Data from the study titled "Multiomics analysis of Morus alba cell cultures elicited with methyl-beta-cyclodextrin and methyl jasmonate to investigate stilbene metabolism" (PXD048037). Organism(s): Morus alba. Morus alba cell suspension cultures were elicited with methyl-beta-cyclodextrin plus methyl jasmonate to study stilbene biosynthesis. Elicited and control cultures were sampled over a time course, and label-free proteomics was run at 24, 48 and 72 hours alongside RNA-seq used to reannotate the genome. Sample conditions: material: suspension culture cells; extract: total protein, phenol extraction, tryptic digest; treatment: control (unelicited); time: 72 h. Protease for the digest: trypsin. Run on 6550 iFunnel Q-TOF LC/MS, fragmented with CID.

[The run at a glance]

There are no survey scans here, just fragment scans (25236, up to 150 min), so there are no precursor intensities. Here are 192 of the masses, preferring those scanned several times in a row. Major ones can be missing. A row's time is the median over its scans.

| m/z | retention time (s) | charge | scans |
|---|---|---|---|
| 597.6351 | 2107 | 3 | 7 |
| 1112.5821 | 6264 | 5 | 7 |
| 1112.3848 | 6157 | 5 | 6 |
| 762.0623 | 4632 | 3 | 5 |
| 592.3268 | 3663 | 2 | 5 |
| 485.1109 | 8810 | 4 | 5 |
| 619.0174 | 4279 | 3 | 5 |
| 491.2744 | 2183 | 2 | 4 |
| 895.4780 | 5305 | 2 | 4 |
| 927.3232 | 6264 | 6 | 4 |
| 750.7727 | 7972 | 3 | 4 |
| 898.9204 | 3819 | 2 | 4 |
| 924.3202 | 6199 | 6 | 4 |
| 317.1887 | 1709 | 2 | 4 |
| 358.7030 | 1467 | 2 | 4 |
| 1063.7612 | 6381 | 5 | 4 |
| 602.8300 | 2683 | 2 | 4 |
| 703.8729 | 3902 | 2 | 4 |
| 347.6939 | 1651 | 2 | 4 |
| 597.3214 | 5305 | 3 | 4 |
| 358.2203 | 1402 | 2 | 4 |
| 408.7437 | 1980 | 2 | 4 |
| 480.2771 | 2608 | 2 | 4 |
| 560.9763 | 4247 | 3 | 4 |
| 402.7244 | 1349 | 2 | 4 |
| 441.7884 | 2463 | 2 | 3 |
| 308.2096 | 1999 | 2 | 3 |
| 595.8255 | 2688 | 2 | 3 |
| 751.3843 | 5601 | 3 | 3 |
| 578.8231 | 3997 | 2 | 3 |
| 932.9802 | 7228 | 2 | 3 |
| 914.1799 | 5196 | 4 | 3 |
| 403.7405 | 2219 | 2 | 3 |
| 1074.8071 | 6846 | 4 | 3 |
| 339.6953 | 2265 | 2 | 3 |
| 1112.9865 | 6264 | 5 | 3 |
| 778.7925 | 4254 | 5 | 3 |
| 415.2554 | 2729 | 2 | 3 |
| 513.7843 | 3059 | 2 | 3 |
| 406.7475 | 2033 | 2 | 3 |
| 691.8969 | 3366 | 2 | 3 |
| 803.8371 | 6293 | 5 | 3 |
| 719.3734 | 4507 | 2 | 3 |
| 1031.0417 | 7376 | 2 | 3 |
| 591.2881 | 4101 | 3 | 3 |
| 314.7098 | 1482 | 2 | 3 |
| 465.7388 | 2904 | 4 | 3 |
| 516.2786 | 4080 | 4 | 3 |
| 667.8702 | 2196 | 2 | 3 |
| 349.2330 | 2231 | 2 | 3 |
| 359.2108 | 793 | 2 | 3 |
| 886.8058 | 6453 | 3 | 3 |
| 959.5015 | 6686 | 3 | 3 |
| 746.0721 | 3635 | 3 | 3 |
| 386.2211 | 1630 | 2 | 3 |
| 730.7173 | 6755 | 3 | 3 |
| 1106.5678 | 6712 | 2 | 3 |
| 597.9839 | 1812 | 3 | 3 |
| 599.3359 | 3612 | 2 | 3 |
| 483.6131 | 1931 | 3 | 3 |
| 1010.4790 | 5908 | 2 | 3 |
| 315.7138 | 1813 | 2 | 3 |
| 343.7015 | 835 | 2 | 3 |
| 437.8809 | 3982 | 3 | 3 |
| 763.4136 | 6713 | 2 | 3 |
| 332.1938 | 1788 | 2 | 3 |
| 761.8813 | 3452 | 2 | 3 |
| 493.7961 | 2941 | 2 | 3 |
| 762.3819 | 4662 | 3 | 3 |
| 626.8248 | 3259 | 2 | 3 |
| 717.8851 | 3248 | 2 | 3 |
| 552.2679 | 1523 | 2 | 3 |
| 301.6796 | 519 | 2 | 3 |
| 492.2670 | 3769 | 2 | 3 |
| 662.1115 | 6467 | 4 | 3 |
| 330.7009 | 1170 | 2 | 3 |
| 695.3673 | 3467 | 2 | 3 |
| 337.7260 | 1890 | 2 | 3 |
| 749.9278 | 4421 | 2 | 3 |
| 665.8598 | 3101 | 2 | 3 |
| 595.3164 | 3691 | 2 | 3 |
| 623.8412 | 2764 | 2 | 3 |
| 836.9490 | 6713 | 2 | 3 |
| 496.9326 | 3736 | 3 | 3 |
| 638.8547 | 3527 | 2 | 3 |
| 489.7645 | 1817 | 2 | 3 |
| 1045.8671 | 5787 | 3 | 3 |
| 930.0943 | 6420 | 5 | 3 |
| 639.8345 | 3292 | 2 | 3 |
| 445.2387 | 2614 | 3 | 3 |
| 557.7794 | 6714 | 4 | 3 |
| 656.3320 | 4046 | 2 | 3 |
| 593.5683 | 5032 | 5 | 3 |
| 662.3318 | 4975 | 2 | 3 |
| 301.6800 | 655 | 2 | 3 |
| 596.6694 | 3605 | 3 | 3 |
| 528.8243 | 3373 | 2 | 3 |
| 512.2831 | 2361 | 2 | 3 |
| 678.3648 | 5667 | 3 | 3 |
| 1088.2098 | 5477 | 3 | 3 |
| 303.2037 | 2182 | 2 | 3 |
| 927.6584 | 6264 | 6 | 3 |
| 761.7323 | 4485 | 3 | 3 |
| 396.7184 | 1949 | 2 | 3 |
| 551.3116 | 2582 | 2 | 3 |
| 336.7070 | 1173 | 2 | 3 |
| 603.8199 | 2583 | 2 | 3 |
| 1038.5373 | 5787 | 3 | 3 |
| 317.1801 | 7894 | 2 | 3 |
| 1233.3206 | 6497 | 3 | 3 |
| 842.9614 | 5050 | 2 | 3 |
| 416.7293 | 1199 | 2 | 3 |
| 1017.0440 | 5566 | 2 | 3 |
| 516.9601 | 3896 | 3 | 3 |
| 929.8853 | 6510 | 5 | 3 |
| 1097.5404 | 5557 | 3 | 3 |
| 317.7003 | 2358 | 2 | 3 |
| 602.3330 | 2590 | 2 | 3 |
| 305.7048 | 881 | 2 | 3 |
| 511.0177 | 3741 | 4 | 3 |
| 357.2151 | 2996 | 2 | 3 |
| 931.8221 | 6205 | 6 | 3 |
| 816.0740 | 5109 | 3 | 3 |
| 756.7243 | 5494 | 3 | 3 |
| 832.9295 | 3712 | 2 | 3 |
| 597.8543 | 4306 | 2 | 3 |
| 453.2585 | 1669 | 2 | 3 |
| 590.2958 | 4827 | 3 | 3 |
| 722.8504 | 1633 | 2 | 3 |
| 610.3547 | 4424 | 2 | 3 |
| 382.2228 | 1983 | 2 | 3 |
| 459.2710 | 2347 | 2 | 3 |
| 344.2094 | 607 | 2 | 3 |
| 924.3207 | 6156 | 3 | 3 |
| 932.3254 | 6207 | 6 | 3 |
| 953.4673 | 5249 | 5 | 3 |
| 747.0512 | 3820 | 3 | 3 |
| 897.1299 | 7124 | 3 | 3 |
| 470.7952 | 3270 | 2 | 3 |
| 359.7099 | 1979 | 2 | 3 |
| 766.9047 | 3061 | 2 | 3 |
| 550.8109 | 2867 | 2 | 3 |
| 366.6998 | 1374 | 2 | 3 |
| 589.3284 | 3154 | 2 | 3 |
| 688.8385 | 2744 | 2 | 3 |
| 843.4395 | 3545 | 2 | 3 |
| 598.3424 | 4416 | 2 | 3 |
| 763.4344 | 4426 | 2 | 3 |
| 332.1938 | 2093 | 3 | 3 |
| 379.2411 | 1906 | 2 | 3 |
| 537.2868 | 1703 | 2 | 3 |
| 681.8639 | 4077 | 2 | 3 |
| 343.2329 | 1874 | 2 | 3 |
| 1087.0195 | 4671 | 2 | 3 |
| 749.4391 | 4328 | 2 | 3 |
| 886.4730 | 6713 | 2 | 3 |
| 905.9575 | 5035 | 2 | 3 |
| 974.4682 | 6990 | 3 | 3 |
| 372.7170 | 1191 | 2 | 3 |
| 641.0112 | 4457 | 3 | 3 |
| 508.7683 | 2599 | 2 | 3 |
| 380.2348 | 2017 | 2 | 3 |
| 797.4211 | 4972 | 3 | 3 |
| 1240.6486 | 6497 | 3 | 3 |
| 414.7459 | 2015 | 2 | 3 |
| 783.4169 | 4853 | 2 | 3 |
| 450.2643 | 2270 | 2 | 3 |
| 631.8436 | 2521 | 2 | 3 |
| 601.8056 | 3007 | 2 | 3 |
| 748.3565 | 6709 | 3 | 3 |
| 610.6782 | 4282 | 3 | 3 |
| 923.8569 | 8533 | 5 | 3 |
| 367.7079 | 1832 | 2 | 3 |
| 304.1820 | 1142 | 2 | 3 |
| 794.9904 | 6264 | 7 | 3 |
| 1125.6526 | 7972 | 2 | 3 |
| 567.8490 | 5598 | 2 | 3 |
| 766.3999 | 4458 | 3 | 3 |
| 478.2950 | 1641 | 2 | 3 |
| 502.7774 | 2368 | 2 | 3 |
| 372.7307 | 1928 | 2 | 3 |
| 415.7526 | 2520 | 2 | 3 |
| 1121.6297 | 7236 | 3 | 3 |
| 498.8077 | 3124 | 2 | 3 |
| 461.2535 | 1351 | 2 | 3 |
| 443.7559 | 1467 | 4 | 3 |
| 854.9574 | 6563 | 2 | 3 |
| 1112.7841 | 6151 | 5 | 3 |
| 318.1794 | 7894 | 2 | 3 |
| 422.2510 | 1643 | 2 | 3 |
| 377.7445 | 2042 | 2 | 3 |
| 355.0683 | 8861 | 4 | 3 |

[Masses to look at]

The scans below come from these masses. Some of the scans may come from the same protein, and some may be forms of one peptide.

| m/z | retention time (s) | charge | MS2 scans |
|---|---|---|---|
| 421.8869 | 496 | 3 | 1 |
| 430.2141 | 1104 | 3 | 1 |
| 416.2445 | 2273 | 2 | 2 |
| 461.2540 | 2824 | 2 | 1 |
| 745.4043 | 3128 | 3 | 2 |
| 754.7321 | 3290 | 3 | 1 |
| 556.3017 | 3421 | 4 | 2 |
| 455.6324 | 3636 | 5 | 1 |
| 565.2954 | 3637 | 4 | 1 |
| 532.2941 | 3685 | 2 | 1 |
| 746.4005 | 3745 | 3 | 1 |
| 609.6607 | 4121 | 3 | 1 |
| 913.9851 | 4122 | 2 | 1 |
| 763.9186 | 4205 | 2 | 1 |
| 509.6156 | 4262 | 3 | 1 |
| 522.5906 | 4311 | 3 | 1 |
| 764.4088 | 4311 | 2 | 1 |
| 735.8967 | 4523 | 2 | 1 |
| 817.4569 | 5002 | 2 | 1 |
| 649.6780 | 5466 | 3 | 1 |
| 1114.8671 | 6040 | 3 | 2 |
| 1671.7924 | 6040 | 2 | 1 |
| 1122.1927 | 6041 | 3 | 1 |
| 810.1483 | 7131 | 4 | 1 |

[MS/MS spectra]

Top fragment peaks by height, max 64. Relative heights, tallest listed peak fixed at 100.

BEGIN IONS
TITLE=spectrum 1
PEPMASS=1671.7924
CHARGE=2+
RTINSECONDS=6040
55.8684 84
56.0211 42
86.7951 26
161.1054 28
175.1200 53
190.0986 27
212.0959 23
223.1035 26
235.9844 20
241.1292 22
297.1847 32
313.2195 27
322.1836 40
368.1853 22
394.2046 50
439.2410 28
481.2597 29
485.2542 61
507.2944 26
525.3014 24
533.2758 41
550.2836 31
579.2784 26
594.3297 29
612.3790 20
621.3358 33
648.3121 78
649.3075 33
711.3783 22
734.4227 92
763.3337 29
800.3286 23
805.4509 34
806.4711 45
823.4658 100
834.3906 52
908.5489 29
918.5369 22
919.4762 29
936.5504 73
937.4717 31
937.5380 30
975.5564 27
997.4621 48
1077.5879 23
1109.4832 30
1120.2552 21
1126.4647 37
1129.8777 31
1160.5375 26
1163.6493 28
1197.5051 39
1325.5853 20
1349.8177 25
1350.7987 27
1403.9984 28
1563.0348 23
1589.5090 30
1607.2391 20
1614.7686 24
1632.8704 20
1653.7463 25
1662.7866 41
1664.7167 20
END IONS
Candidates, best first:
  GGPGVASILAIGTSNPSNYFNQAEYADYYFR 0.90
Annotated peaks: 175.12 -> y1, 322.18 -> y2, 485.25 -> y3, 525.30 -> internal PGVASI, 621.34 -> b8-H2O, 648.31 -> y4, 734.42 -> b9-H2O, 763.33 -> y5, 805.45 -> b10-H2O, 823.47 -> b10, 834.39 -> y6, 908.55 -> a11, 918.54 -> b11-H2O, 936.55 -> b11, 975.56 -> b12-H2O, 1126.46 -> y8, 1163.65 -> b14-H2O, 1197.51 -> y9, 1325.59 -> y10, 1614.77 -> y29++, 1662.79 -> precursor-H2O++

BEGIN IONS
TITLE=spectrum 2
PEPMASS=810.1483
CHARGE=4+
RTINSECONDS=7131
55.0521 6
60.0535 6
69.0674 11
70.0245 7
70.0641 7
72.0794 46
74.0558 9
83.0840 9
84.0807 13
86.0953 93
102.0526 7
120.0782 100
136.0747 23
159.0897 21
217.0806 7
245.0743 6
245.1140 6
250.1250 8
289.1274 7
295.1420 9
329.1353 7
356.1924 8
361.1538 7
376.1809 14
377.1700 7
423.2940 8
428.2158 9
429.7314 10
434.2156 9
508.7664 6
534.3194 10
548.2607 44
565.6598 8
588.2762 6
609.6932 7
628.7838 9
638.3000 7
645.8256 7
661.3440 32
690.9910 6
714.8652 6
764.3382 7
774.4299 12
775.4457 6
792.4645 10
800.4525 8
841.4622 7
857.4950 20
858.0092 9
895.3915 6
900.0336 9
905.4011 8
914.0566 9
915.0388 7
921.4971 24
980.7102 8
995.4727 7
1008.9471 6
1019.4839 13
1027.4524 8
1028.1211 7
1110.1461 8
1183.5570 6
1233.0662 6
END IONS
Candidates, best first:
  LKDTWNVWSEYGNMSSATVFFILNQMR 0.60
Annotated peaks: 72.08 -> Imm-V, 84.08 -> Imm-K-NH3, 86.10 -> Imm-L/I, 136.07 -> Imm-Y, 159.09 -> Imm-W, 217.08 -> internal DT, 295.14 -> internal FF, 356.19 -> internal LNQ, 434.22 -> y3, 548.26 -> y4, 661.34 -> y5, 774.43 -> y6, 921.50 -> y7, 1027.45 -> b18-NH3++

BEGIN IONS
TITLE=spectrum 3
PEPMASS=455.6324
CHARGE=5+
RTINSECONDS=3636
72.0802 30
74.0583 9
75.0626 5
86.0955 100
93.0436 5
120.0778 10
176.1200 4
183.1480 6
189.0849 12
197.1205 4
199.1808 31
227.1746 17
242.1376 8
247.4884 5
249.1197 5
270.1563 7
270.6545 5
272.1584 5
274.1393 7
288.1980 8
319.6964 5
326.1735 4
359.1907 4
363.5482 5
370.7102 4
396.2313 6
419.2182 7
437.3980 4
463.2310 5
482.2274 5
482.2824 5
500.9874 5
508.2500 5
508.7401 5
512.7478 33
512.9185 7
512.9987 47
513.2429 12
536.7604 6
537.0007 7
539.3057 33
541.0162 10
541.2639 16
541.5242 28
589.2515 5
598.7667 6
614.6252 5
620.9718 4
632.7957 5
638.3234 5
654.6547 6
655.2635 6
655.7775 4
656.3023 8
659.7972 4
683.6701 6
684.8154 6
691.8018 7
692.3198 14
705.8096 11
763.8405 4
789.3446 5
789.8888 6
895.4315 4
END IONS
Candidates, best first:
  LISTSEVILPNSENTVGGHLR + a calcium ion in place of two protons (+37.947 Da) (site open) 0.40
Annotated peaks: 72.08 -> Imm-V, 86.10 -> Imm-L/I, 199.18 -> a2, 227.17 -> b2, 270.16 -> y5++, 288.20 -> y2, 319.70 -> y6++, 482.28 -> y4, 539.31 -> y5, 659.80 -> y12++

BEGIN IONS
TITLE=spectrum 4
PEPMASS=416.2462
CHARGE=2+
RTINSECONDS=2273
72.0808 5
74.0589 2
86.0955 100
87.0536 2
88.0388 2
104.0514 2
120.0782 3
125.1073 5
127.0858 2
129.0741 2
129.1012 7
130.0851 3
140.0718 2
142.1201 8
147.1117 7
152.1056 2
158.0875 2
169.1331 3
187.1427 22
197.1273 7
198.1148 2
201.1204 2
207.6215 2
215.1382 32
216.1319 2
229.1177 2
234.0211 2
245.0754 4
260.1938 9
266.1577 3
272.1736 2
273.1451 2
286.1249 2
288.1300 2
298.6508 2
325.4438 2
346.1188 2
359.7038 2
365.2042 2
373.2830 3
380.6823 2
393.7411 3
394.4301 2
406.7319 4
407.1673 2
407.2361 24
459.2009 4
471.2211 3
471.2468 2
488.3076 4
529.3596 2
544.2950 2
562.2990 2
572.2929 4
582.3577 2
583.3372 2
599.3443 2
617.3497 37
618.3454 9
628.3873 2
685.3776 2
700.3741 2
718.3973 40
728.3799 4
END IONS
Candidates, best first:
  LTEDILK 0.99
Annotated peaks: 74.06 -> Imm-T, 86.10 -> Imm-L/I, 88.04 -> Imm-D, 129.10 -> y1-H2O, 130.09 -> y1-NH3, 147.11 -> y1, 187.14 -> a2, 197.13 -> b2-H2O, 215.14 -> b2, 229.12 -> internal DI, 245.08 -> internal ED, 260.19 -> y2, 359.70 -> y6++, 373.28 -> y3, 407.24 -> precursor-H2O++, 459.20 -> b4, 471.25 -> internal EDIL, 488.31 -> y4, 544.30 -> a5, 572.29 -> b5, 599.34 -> y5-H2O, 617.35 -> y5, 685.38 -> b6, 700.37 -> y6-H2O, 718.40 -> y6

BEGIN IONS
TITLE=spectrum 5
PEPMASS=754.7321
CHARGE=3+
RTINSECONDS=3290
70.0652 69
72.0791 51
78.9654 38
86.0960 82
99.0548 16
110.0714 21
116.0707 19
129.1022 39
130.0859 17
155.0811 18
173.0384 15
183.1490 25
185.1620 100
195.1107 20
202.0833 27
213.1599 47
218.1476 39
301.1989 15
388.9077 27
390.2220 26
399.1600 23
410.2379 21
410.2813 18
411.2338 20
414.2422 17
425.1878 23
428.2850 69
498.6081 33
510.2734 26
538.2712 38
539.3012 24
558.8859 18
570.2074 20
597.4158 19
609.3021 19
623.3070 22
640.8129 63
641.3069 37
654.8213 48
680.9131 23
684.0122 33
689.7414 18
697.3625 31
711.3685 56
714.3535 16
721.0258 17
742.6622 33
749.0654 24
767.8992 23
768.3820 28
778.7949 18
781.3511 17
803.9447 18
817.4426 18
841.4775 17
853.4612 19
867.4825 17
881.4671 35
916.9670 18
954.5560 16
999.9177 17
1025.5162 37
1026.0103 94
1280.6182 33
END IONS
Candidates, best first:
  LVSNSQVILPNS[Formyl]ENTVGGHLR 0.35
Annotated peaks: 70.07 -> Imm-P, 72.08 -> Imm-V, 86.10 -> Imm-L/I, 110.07 -> Imm-H, 185.16 -> a2, 213.16 -> b2, 414.24 -> b4, 539.30 -> y5, 654.82 -> y12++, 684.01 -> y19+++, 711.37 -> y13++, 749.07 -> precursor-NH3+++, 767.90 -> y14++, 817.44 -> y15++, 841.48 -> b8, 853.46 -> y8, 881.47 -> y16++, 954.56 -> b9, 1025.52 -> y19++

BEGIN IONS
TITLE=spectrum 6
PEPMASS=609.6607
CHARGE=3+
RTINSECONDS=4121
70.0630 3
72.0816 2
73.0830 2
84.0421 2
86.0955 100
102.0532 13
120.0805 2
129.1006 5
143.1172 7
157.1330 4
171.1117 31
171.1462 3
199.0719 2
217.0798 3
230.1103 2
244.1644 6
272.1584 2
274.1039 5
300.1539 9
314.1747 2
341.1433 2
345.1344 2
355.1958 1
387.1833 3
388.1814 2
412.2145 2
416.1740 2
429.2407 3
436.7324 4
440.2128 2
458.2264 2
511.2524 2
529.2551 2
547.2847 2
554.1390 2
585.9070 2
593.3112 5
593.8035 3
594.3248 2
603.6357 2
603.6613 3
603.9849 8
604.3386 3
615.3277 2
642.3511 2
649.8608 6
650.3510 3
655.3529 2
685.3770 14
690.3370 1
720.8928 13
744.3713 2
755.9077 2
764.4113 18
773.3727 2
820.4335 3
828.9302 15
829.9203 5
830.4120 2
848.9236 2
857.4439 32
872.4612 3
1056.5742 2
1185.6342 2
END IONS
Candidates, best first:
  LGESAAIEALKEWGQPK 0.50
  LGESAAIEAIKEWGQPK 0.50
Annotated peaks under the best match: 70.06 -> Imm-P, 86.10 -> Imm-L/I, 102.05 -> Imm-E, 129.10 -> y1-H2O, 143.12 -> a2, 171.11 -> b2, 199.07 -> internal ES-H2O, 217.08 -> internal ES, 244.16 -> y2, 272.16 -> a3, 274.10 -> internal GES, 300.15 -> b3, 355.20 -> y3-NH3, 387.18 -> b4, 412.21 -> y4-NH3, 429.24 -> y4, 436.73 -> y7++, 440.21 -> b5-H2O, 458.23 -> b5, 511.25 -> b6-H2O, 529.26 -> b6, 593.31 -> y10++, 603.66 -> precursor-H2O+++, 603.98 -> precursor-NH3+++, 615.33 -> y5, 642.35 -> b7, 649.86 -> y11++, 685.38 -> y12++, 720.89 -> y13++, 744.37 -> y6, 755.91 -> y14-NH3++, 764.41 -> y14++, 820.43 -> y15-NH3++, 828.93 -> y15++, 848.92 -> y16-NH3++, 857.44 -> y16++, 872.46 -> y7, 1056.57 -> y9, 1185.63 -> y10

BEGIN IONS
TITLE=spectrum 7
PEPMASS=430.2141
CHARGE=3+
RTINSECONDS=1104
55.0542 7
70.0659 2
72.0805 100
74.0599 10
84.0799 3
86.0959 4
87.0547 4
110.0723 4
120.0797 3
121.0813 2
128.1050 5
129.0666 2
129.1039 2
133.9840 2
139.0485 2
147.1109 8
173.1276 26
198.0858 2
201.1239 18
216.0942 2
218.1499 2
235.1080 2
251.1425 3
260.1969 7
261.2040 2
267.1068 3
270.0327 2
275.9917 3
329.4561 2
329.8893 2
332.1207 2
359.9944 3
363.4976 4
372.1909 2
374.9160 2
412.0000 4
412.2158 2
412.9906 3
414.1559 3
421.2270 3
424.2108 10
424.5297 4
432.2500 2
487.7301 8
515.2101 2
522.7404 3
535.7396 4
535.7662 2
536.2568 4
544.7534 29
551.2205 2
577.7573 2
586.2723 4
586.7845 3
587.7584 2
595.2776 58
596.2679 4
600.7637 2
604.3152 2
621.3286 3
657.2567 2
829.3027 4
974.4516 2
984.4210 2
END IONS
Candidates, best first:
  VTNSEHMTELK 0.98
Annotated peaks: 72.08 -> Imm-V, 74.06 -> y1++, 84.08 -> Imm-K-NH3, 86.10 -> Imm-L/I, 87.05 -> Imm-N, 110.07 -> Imm-H, 147.11 -> y1, 173.13 -> a2, 201.12 -> b2, 260.20 -> y2, 267.11 -> internal EH, 424.21 -> precursor-H2O+++, 424.53 -> precursor-NH3+++, 487.73 -> y8++, 515.21 -> b9++, 544.75 -> y9++, 586.27 -> y10-H2O++, 595.28 -> y10++, 621.33 -> y5, 974.45 -> y8

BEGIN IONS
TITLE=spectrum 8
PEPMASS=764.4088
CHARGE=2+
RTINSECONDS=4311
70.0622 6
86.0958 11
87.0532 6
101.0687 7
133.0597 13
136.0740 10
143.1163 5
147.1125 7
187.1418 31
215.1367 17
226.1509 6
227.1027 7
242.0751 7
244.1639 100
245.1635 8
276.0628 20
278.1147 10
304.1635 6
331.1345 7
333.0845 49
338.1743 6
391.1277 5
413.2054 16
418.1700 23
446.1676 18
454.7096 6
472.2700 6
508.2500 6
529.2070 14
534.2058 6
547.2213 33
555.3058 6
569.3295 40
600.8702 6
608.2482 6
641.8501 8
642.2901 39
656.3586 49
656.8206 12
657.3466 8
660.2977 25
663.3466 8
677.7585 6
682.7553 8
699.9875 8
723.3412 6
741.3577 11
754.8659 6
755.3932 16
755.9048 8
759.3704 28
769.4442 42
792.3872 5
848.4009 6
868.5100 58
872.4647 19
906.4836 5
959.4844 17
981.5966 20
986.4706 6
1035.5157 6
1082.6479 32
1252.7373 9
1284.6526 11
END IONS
Candidates, best first:
  DC[Carbamidomethyl]GLTIVLSPEVPK 0.99
Annotated peaks: 70.06 -> Imm-P, 86.10 -> Imm-L/I, 147.11 -> y1, 187.14 -> internal LT-CO, 215.14 -> internal LT, 227.10 -> internal PE, 244.16 -> y2, 276.06 -> b2, 333.08 -> b3, 413.21 -> internal SPEV, 446.17 -> b4, 472.27 -> y4, 529.21 -> b5-H2O, 547.22 -> b5, 569.33 -> y5, 642.29 -> b6-H2O, 656.36 -> y6, 660.30 -> b6, 741.36 -> b7-H2O, 755.39 -> precursor-H2O++, 755.90 -> precursor-NH3++, 759.37 -> b7, 769.44 -> y7, 868.51 -> y8, 872.46 -> b8, 959.48 -> b9, 981.60 -> y9, 1082.65 -> y10, 1252.74 -> y12, 1284.65 -> b12

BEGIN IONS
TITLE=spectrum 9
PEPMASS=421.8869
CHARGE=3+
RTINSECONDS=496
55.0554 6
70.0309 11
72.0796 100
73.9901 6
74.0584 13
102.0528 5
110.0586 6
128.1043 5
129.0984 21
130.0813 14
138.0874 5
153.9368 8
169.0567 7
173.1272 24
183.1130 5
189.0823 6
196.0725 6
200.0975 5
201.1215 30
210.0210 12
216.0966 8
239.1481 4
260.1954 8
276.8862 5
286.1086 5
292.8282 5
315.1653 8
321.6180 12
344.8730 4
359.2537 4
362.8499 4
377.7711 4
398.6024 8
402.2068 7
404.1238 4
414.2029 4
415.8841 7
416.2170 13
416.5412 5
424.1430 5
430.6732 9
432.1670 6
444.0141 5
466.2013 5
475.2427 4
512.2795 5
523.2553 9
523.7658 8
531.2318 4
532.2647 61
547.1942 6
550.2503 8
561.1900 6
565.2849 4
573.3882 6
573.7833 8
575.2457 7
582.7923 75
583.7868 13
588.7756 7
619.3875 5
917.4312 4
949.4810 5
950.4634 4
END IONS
Candidates, best first:
  VTNSEDKTELK 0.98
Annotated peaks: 72.08 -> Imm-V, 74.06 -> Imm-T, 173.13 -> a2, 183.11 -> b2-H2O, 201.12 -> b2, 216.10 -> internal TN, 260.20 -> y2, 315.17 -> b3, 415.88 -> precursor-H2O+++, 432.17 -> internal TNSE, 475.24 -> y8++, 523.26 -> y9-H2O++, 531.23 -> b5, 532.26 -> y9++, 573.78 -> y10-H2O++, 582.79 -> y10++, 949.48 -> y8

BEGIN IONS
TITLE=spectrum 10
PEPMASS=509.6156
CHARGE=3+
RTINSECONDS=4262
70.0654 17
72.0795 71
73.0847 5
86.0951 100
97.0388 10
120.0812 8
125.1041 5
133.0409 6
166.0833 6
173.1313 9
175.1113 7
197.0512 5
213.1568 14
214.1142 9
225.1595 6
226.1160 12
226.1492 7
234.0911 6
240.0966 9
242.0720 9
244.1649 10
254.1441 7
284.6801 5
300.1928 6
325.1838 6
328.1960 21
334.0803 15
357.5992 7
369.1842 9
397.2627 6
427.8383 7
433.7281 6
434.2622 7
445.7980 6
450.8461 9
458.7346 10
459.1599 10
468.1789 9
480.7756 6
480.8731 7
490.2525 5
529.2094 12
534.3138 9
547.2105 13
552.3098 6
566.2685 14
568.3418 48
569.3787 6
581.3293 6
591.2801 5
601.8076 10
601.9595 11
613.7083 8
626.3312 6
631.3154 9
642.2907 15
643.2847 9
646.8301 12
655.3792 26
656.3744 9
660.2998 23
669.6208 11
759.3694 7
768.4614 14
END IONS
Candidates, best first:
  DC[Carbamidomethyl]GLTIVLSPQVPK 0.90
Annotated peaks: 70.07 -> Imm-P, 72.08 -> Imm-V, 86.10 -> Imm-L/I, 226.12 -> internal PQ, 244.16 -> y2, 284.68 -> y5++, 300.19 -> internal VLS, 325.18 -> internal PQV, 328.20 -> y6++, 434.26 -> y8++, 529.21 -> b5-H2O, 547.21 -> b5, 568.34 -> y5, 642.29 -> b6-H2O, 655.38 -> y6, 660.30 -> b6, 759.37 -> b7, 768.46 -> y7

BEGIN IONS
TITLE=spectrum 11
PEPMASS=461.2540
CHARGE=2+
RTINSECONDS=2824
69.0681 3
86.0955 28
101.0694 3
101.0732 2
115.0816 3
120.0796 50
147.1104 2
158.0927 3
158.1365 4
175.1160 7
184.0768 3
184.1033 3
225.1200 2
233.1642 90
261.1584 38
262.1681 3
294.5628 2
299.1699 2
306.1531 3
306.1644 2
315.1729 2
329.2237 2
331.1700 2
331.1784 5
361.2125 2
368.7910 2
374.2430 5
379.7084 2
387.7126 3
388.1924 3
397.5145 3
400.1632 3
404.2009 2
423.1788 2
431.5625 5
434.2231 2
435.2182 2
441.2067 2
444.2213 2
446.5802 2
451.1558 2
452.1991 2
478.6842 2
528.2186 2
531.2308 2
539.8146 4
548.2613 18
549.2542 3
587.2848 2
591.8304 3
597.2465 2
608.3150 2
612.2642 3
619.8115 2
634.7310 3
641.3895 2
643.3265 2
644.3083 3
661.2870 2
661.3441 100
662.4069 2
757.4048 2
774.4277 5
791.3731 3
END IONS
Candidates, best first:
  FILNQMR 0.99
Annotated peaks: 86.10 -> Imm-L/I, 101.07 -> Imm-Q, 120.08 -> Imm-F, 158.09 -> y1-NH3, 175.12 -> y1, 233.16 -> a2, 261.16 -> b2, 306.16 -> y2, 331.18 -> y5++, 374.24 -> b3, 387.71 -> y6++, 434.22 -> y3, 531.23 -> y4-NH3, 548.26 -> y4, 644.31 -> y5-NH3, 661.34 -> y5, 757.40 -> y6-NH3, 774.43 -> y6

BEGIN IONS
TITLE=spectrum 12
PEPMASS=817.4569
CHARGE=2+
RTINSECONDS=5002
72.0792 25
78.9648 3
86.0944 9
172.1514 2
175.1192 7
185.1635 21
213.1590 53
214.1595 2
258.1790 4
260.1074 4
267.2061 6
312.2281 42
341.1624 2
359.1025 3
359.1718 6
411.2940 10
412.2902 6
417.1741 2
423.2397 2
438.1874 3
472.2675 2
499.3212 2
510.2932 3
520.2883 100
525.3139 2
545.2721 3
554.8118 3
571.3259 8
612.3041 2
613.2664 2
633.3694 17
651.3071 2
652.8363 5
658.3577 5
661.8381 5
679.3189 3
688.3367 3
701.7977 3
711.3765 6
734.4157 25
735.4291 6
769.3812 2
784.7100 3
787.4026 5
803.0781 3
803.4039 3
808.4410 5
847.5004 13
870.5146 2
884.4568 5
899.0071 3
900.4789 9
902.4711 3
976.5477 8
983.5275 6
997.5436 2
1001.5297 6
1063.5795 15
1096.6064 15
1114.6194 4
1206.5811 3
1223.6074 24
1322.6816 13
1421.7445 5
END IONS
Candidates, best first:
  VLVVC[Carbamidomethyl]SELTIPTFR 0.99
Annotated peaks: 72.08 -> Imm-V, 86.09 -> Imm-L/I, 175.12 -> y1, 185.16 -> a2, 213.16 -> b2, 260.11 -> internal VC[Carbamidomethyl], 312.23 -> b3, 359.17 -> internal VVC[Carbamidomethyl], 411.29 -> b4, 423.24 -> y3, 520.29 -> y4, 571.33 -> b5, 612.30 -> y10++, 633.37 -> y5, 652.84 -> y11-H2O++, 658.36 -> b6, 661.84 -> y11++, 711.38 -> y12++, 734.42 -> y6, 769.38 -> b7-H2O, 787.40 -> b7, 808.44 -> precursor-H2O++, 847.50 -> y7, 900.48 -> b8, 976.55 -> y8, 983.53 -> b9-H2O, 1001.53 -> b9, 1063.58 -> y9, 1096.61 -> b10-H2O, 1114.62 -> b10, 1206.58 -> y10-NH3, 1223.61 -> y10, 1322.68 -> y11, 1421.74 -> y12

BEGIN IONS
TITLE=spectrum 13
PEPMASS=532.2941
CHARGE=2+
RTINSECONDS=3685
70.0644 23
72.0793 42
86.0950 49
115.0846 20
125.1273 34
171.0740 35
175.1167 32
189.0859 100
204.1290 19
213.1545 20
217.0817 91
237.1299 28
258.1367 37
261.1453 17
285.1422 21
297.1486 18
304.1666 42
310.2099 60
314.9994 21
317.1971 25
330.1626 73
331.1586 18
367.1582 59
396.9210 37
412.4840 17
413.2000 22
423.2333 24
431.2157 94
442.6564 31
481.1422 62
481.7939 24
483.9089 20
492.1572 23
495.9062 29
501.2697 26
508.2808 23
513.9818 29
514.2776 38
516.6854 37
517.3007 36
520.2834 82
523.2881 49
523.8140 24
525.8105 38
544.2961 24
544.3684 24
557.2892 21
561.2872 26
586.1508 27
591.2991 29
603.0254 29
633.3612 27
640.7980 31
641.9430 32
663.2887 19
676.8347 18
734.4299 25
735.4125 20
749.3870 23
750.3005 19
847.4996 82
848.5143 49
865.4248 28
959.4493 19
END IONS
Compared with scan 12, the neutral mass is about 570.33 Da lighter. The peaks in common include that scan's y1, y3, y4, y5, y6 and y7. Moved by the same mass: scan 12's b7 to 217.08 (b2 here), b8 to 330.16 (b3 here), b10 to 544.30 (b5 here).
Candidates, best first:
  SELTIPTFR 0.99
Annotated peaks: 70.06 -> Imm-P, 86.10 -> Imm-L/I, 175.12 -> y1, 189.09 -> a2, 217.08 -> b2, 330.16 -> b3, 413.20 -> b4-H2O, 423.23 -> y3, 431.22 -> b4, 520.28 -> y4, 523.29 -> precursor-H2O++, 544.30 -> b5, 633.36 -> y5, 734.43 -> y6, 847.50 -> y7

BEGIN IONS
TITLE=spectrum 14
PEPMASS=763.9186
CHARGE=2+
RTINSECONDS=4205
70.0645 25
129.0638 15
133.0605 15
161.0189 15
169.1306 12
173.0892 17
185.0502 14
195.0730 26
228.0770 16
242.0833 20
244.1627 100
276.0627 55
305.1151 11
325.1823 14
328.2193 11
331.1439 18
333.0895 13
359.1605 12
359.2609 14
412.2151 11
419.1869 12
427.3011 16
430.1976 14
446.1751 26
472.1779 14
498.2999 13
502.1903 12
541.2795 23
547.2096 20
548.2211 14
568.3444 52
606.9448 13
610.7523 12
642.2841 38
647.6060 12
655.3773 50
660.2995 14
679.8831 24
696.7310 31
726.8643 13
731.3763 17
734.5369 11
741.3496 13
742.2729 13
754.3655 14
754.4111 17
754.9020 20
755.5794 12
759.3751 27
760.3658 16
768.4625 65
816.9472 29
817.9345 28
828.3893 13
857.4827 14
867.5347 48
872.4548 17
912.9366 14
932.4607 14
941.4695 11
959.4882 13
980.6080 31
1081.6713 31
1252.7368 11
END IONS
Same neutral mass as scan 10, in a different charge state. Shared peaks include that scan's b5, b6, b7, y2, y5, y6 and y7.
Candidates, best first:
  DC[Carbamidomethyl]GLTIVLSPQVPK 0.99
Annotated peaks: 70.06 -> Imm-P, 244.16 -> y2, 276.06 -> b2, 331.14 -> internal C[Carbamidomethyl]GL, 333.09 -> b3, 446.18 -> b4, 547.21 -> b5, 568.34 -> y5, 642.28 -> b6-H2O, 655.38 -> y6, 660.30 -> b6, 731.38 -> a7, 741.35 -> b7-H2O, 754.90 -> precursor-H2O++, 759.38 -> b7, 768.46 -> y7, 867.53 -> y8, 872.45 -> b8, 941.47 -> b9-H2O, 959.49 -> b9, 980.61 -> y9, 1081.67 -> y10

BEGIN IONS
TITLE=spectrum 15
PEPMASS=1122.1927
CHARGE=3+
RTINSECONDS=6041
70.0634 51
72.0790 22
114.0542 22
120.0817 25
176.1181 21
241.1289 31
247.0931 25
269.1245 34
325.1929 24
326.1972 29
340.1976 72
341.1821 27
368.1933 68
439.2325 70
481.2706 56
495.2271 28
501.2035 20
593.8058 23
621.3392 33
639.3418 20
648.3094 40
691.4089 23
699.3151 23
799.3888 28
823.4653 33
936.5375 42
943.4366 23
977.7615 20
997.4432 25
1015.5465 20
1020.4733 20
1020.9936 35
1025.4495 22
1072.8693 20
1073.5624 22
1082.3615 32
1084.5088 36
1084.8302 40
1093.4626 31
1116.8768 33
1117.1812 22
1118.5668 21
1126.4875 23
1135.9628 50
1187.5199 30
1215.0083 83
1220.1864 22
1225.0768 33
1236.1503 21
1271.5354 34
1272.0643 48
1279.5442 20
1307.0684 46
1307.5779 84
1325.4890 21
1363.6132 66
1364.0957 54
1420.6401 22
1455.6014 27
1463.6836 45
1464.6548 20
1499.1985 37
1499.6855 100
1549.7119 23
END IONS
Candidates, best first:
  GGPGVASILAIGTSNPSNYFNQAEYADYYFR and a sodium ion in place of a proton (+21.982 Da), position not fixed by the fragments 0.40
Annotated peaks: 70.06 -> Imm-P, 72.08 -> Imm-V, 120.08 -> Imm-F, 241.13 -> a4, 269.12 -> b4, 340.20 -> a5, 368.19 -> b5, 439.23 -> b6, 621.34 -> b8-H2O, 639.34 -> b8, 648.31 -> y4, 823.47 -> b10, 936.54 -> b11, 997.44 -> y7, 1135.96 -> y18++, 1215.01 -> y20++, 1271.54 -> y21++, 1307.07 -> y22++, 1307.58 -> y22++ 13C, 1363.61 -> y23++, 1463.68 -> y25++, 1499.20 -> y26++

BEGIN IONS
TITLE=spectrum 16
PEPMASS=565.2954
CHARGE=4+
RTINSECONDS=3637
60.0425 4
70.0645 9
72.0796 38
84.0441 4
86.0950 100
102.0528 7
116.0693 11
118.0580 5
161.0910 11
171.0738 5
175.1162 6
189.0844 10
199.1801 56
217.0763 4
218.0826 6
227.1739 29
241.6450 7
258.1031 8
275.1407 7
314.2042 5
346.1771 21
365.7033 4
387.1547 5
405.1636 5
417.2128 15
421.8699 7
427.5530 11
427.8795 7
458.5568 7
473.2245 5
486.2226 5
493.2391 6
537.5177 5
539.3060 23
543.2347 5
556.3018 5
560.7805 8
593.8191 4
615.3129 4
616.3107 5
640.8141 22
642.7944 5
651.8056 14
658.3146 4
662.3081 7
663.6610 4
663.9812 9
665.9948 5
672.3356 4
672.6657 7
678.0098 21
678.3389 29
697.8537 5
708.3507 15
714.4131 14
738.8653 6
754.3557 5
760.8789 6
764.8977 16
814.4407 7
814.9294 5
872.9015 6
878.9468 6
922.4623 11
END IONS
Candidates, best first:
  LISTSEVILPNSENTVGGHLR and a sodium ion in place of a proton (+21.982 Da), position not fixed by the fragments 0.90
Annotated peaks: 70.06 -> Imm-P, 72.08 -> Imm-V, 84.04 -> Imm-E-H2O, 86.10 -> Imm-L/I, 161.09 -> internal ST-CO, 171.07 -> internal ST-H2O, 175.12 -> y1, 189.08 -> internal ST, 199.18 -> a2, 227.17 -> b2, 241.65 -> y4++, 314.20 -> b3, 539.31 -> y5, 615.31 -> y17+++, 642.79 -> y12-H2O++, 651.81 -> y12++, 678.01 -> y19+++, 678.34 -> y19+++ 13C, 708.35 -> y13++, 764.90 -> y14++, 814.44 -> y15++, 878.95 -> y16++, 922.46 -> y17++

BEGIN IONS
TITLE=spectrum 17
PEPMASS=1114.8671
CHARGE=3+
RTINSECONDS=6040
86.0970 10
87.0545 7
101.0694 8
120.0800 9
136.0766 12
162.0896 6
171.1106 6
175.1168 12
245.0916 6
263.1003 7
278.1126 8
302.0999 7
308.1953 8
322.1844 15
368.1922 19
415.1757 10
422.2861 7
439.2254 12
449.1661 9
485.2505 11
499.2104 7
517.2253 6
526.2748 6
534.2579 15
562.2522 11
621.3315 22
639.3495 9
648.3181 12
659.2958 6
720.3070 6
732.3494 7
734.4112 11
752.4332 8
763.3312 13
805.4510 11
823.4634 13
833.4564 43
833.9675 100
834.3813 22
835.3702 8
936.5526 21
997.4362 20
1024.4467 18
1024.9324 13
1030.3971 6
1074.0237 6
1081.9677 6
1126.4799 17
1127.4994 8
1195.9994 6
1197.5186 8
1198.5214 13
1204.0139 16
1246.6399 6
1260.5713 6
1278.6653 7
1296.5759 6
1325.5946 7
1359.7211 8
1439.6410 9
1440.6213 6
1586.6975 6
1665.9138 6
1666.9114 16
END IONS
The same neutral mass as scan 1, at another charge and at about the same time. Recurring here: scan 1's y2, y3, y4, y5, y6, y8, y9 and y10.
Candidates, best first:
  GGPGVASILAIGTSNPSNYFNQAEYADYYFR 0.99
Annotated peaks: 86.10 -> Imm-L/I, 87.05 -> a2, 101.07 -> Imm-Q, 120.08 -> Imm-F, 136.08 -> Imm-Y, 175.12 -> y1, 278.11 -> internal NY, 322.18 -> y2, 368.19 -> b5, 439.23 -> b6, 485.25 -> y3, 621.33 -> b8-H2O, 639.35 -> b8, 648.32 -> y4, 720.31 -> y11++, 734.41 -> b9-H2O, 752.43 -> b9, 763.33 -> y5, 805.45 -> b10-H2O, 823.46 -> b10, 834.38 -> y6, 936.55 -> b11, 997.44 -> y7, 1024.45 -> y16++, 1126.48 -> y8, 1197.52 -> y9, 1204.01 -> y20++, 1260.57 -> y21++, 1278.67 -> b15-NH3, 1325.59 -> y10, 1439.64 -> y11, 1586.70 -> y12

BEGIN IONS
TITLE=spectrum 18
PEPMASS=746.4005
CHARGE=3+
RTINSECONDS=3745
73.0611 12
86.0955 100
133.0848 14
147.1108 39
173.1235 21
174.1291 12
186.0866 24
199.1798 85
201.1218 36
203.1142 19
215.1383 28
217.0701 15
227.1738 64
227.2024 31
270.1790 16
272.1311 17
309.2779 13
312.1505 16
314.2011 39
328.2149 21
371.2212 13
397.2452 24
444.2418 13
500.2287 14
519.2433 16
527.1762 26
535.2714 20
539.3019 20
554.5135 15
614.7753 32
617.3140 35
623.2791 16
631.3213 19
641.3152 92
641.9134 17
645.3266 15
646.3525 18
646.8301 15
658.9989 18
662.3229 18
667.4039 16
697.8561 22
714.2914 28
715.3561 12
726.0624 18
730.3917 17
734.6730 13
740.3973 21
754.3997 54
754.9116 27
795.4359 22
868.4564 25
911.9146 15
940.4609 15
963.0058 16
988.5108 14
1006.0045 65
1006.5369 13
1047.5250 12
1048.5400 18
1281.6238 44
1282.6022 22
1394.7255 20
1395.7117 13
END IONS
Relative to scan 16, the neutral mass is about 20.97 Da lighter. Recurring here: scan 16's b2 and y5. Shifted by that mass, divided by the ion's charge: scan 16's y12++ to 641.32, y13++ to 697.86, y14++ to 754.40, y16++ to 868.46.
Candidates, best first:
  LISTSEVILPN[Deamidated]SENTVGGHLR 0.75
  LISTSEVILPNSEN[Deamidated]TVGGHLR 0.10
Annotated peaks under the best match: 86.10 -> Imm-L/I, 199.18 -> a2, 201.12 -> internal IS, 227.17 -> b2, 397.25 -> b4-H2O, 535.27 -> y10++, 539.30 -> y5, 631.32 -> b6, 641.32 -> y12++, 697.86 -> y13++, 730.39 -> b7, 740.40 -> precursor-H2O+++, 754.40 -> y14++, 868.46 -> y16++, 1006.00 -> y19++, 1281.62 -> y12, 1394.73 -> y13

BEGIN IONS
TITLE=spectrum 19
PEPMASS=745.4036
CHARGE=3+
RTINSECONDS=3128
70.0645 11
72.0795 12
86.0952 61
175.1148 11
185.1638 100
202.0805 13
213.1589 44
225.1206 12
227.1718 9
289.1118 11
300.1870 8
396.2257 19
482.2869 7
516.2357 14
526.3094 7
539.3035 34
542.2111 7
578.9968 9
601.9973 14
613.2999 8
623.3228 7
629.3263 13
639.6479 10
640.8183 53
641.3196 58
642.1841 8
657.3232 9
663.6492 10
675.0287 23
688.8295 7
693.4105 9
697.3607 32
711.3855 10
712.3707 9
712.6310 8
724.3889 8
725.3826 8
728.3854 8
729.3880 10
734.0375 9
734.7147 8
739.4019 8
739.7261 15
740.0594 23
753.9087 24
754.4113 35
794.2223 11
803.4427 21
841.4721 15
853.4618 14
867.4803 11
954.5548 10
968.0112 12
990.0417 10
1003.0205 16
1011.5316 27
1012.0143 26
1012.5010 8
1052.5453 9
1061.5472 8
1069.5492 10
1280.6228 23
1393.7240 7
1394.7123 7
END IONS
Candidates, best first:
  LVSNSQVILPNSENTVGGHLR 0.99
Annotated peaks: 70.06 -> Imm-P, 72.08 -> Imm-V, 86.10 -> Imm-L/I, 185.16 -> a2, 202.08 -> internal SN, 213.16 -> b2, 289.11 -> internal SNS, 300.19 -> b3, 396.23 -> b4-H2O, 482.29 -> y4, 539.30 -> y5, 629.33 -> b6, 640.82 -> y12++, 641.32 -> y12++ 13C, 697.36 -> y13++, 728.39 -> b7, 739.40 -> precursor-H2O+++, 739.73 -> precursor-NH3+++, 740.06 -> precursor-NH3+++ 13C, 753.91 -> y14++, 754.41 -> y14++ 13C, 803.44 -> y15++, 841.47 -> b8, 853.46 -> y8, 867.48 -> y16++, 954.55 -> b9, 968.01 -> y18++, 1003.02 -> y19-NH3++, 1011.53 -> y19++, 1052.55 -> y20-NH3++, 1069.55 -> y10, 1280.62 -> y12, 1393.72 -> y13

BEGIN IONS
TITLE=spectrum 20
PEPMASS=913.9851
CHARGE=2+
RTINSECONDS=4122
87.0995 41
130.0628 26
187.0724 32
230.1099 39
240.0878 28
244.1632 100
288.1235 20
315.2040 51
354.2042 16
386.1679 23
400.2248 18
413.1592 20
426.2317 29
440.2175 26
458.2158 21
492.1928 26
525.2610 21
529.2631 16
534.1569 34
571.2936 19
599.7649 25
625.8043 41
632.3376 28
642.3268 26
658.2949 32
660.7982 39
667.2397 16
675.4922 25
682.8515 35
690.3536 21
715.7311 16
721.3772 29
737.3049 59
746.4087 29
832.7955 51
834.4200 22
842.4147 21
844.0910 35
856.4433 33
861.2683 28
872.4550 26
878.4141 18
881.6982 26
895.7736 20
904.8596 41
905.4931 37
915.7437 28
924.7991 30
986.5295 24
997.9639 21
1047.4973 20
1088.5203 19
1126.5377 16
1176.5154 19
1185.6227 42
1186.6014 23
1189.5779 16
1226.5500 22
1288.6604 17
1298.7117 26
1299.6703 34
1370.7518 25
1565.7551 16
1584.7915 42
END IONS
Candidates, best first:
  LGESAAIEALKEWGQPK 0.45
  LGESAAIEAIKEWGQPK 0.45
Annotated peaks under the best match: 244.16 -> y2, 440.22 -> b5-H2O, 458.22 -> b5, 529.26 -> b6, 842.41 -> b9, 872.46 -> y7, 1185.62 -> y10, 1298.71 -> y11, 1565.76 -> b15-H2O

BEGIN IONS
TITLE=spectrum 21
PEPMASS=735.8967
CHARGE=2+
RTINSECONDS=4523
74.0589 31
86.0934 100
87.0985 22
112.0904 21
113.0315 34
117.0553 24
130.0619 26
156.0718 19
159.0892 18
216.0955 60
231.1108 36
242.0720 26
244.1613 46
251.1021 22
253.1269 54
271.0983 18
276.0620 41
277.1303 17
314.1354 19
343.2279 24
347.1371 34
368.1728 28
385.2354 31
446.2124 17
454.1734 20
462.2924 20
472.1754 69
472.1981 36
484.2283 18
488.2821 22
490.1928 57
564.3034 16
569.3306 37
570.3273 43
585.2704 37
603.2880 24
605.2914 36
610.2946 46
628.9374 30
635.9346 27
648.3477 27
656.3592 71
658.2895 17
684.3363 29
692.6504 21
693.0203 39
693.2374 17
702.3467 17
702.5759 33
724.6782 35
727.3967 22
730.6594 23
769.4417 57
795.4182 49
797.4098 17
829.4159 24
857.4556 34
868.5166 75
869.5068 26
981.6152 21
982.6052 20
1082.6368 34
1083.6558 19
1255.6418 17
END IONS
Relative to scan 8, this peptide measures about 57.02 Da lighter. Recurring here: that scan's y2, y5, y6, y7, y8, y9 and y10. Moved by the same mass: scan 8's b3 to 276.06, b5 to 490.19, b6 to 603.29, b7 to 702.35.
Candidates, best first:
  DCGLTIVLSPEVPK 0.99
Annotated peaks: 74.06 -> Imm-T, 244.16 -> y2, 276.06 -> b3, 314.14 -> internal SPE, 343.23 -> y3, 490.19 -> b5, 569.33 -> y5, 585.27 -> b6-H2O, 603.29 -> b6, 656.36 -> y6, 684.34 -> b7-H2O, 702.35 -> b7, 727.40 -> precursor-NH3++, 769.44 -> y7, 797.41 -> b8-H2O, 868.52 -> y8, 981.62 -> y9, 1082.64 -> y10

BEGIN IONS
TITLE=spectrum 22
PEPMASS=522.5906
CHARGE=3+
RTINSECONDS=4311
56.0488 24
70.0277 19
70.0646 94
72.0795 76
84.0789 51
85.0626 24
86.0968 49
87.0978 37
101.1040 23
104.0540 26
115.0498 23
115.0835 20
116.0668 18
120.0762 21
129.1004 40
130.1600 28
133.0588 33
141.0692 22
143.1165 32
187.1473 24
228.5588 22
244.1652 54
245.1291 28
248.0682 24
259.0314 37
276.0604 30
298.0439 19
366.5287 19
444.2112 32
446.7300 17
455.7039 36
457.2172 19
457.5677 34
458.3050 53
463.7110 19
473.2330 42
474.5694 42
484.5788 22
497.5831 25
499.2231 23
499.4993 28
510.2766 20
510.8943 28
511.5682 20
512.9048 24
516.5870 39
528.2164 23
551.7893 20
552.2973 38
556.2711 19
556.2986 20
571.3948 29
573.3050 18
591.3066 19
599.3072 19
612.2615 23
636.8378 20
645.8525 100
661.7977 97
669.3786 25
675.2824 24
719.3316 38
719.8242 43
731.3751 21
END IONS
Candidates, best first: no confident match

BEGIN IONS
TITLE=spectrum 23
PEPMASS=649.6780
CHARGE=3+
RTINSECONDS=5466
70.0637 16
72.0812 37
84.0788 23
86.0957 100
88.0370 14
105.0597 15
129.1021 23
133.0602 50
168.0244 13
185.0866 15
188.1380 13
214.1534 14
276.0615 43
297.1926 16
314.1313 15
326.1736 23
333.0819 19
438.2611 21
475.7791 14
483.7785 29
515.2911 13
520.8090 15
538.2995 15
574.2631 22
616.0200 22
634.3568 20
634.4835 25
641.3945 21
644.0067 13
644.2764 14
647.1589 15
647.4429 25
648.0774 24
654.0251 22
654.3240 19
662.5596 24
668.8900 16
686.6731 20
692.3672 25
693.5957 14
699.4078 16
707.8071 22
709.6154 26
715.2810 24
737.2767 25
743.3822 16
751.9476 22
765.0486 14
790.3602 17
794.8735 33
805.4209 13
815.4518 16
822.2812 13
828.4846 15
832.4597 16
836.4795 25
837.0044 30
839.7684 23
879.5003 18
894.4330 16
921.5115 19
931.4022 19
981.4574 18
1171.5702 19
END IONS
Candidates, best first: unknown

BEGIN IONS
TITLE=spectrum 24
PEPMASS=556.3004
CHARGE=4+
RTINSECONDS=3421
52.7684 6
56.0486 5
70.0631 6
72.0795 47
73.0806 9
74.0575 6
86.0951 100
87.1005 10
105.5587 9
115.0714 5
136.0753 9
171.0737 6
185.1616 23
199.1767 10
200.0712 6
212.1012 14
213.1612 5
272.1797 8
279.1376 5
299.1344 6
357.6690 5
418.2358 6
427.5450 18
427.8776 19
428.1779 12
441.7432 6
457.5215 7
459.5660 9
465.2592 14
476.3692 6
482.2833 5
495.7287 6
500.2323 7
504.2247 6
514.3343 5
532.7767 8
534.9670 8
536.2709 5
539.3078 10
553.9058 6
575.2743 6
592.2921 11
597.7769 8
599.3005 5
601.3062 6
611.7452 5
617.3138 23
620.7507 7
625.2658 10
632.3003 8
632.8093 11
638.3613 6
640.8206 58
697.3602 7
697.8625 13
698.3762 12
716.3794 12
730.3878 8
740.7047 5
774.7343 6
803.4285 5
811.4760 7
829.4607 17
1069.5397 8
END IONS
Candidates, best first:
  LVSTSEVILPNSENTVGGHLR 0.99
Annotated peaks: 70.06 -> Imm-P, 72.08 -> Imm-V, 86.10 -> Imm-L/I, 185.16 -> a2, 212.10 -> internal PN, 213.16 -> b2, 299.13 -> internal PNS, 418.24 -> y8-H2O++, 427.55 -> y12+++, 427.88 -> y12+++ 13C, 428.18 -> internal PNSE, 465.26 -> y4-NH3, 482.28 -> y4, 539.31 -> y5, 592.29 -> y11++, 599.30 -> b6-H2O, 617.31 -> b6, 632.30 -> y12-NH3++, 638.36 -> y6, 640.82 -> y12++, 697.36 -> y13++, 698.38 -> b7-H2O, 716.38 -> b7, 803.43 -> y15++, 829.46 -> b8, 1069.54 -> y10

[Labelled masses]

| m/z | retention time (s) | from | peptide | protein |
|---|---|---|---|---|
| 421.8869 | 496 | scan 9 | VTNSEDKTELK | STS4 |
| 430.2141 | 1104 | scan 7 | VTNSEHMTELK | a variant or close relative of STS4 |
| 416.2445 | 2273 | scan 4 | LTEDILK | STS4 |
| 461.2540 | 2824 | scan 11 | FILNQMR | STS4 |
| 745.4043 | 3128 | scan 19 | LVSNSQVILPNSENTVGGHLR | a variant or close relative of STS4 |
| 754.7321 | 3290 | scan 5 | LVSNSQVILPNS[Formyl]ENTVGGHLR (only a guess) | a variant or close relative of STS4, if the peptide is right |
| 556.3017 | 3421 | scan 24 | LVSTSEVILPNSENTVGGHLR | a variant or close relative of STS4 |
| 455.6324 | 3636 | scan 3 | LISTSEVILPNSENTVGGHLR + a calcium ion in place of two protons (+37.947 Da) (site open) (only a guess) | STS4, if the peptide is right |
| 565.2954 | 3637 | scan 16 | LISTSEVILPNSENTVGGHLR and a sodium ion in place of a proton (+21.982 Da), position not fixed by the fragments | STS4 |
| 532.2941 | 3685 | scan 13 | SELTIPTFR | STS4 |
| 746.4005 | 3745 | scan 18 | LISTSEVILPN[Deamidated]SENTVGGHLR (site uncertain) | STS4 |
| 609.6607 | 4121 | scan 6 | LGESAAIEALKEWGQPK (I or L uncertain) | STS4 |
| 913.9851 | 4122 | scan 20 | LGESAAIEALKEWGQPK (I or L uncertain) | STS4 |
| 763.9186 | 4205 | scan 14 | DC[Carbamidomethyl]GLTIVLSPQVPK | a variant or close relative of STS4 |
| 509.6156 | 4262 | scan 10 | DC[Carbamidomethyl]GLTIVLSPQVPK | a variant or close relative of STS4 |
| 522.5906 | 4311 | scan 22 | unassigned | - |
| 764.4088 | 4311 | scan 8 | DC[Carbamidomethyl]GLTIVLSPEVPK | STS4 |
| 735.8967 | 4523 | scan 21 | DCGLTIVLSPEVPK | STS4 |
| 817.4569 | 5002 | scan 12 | VLVVC[Carbamidomethyl]SELTIPTFR | STS4 |
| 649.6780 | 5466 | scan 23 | unassigned | - |
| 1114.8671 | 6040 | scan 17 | GGPGVASILAIGTSNPSNYFNQAEYADYYFR | a variant or close relative of STS4 |
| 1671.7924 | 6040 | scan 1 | GGPGVASILAIGTSNPSNYFNQAEYADYYFR | a variant or close relative of STS4 |
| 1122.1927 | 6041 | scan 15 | GGPGVASILAIGTSNPSNYFNQAEYADYYFR, carrying a sodium ion in place of a proton (+21.982 Da) at an undetermined site (only a guess) | a variant or close relative of STS4, if the peptide is right |
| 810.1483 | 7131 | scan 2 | LKDTWNVWSEYGNMSSATVFFILNQMR (uncertain) | STS4, if the peptide is right |

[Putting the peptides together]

- Scans 1, 4, 6, 7, 8, 9, 10, 11, 12, 13, 14, 16, 17, 18, 19, 20, 21 and 24: 13 peptides of Stilbene synthase 4 (STS4, A0A1B2LQU7, Morus notabilis) or of its close relatives. Scans 2, 3, 5 and 15 may belong here too.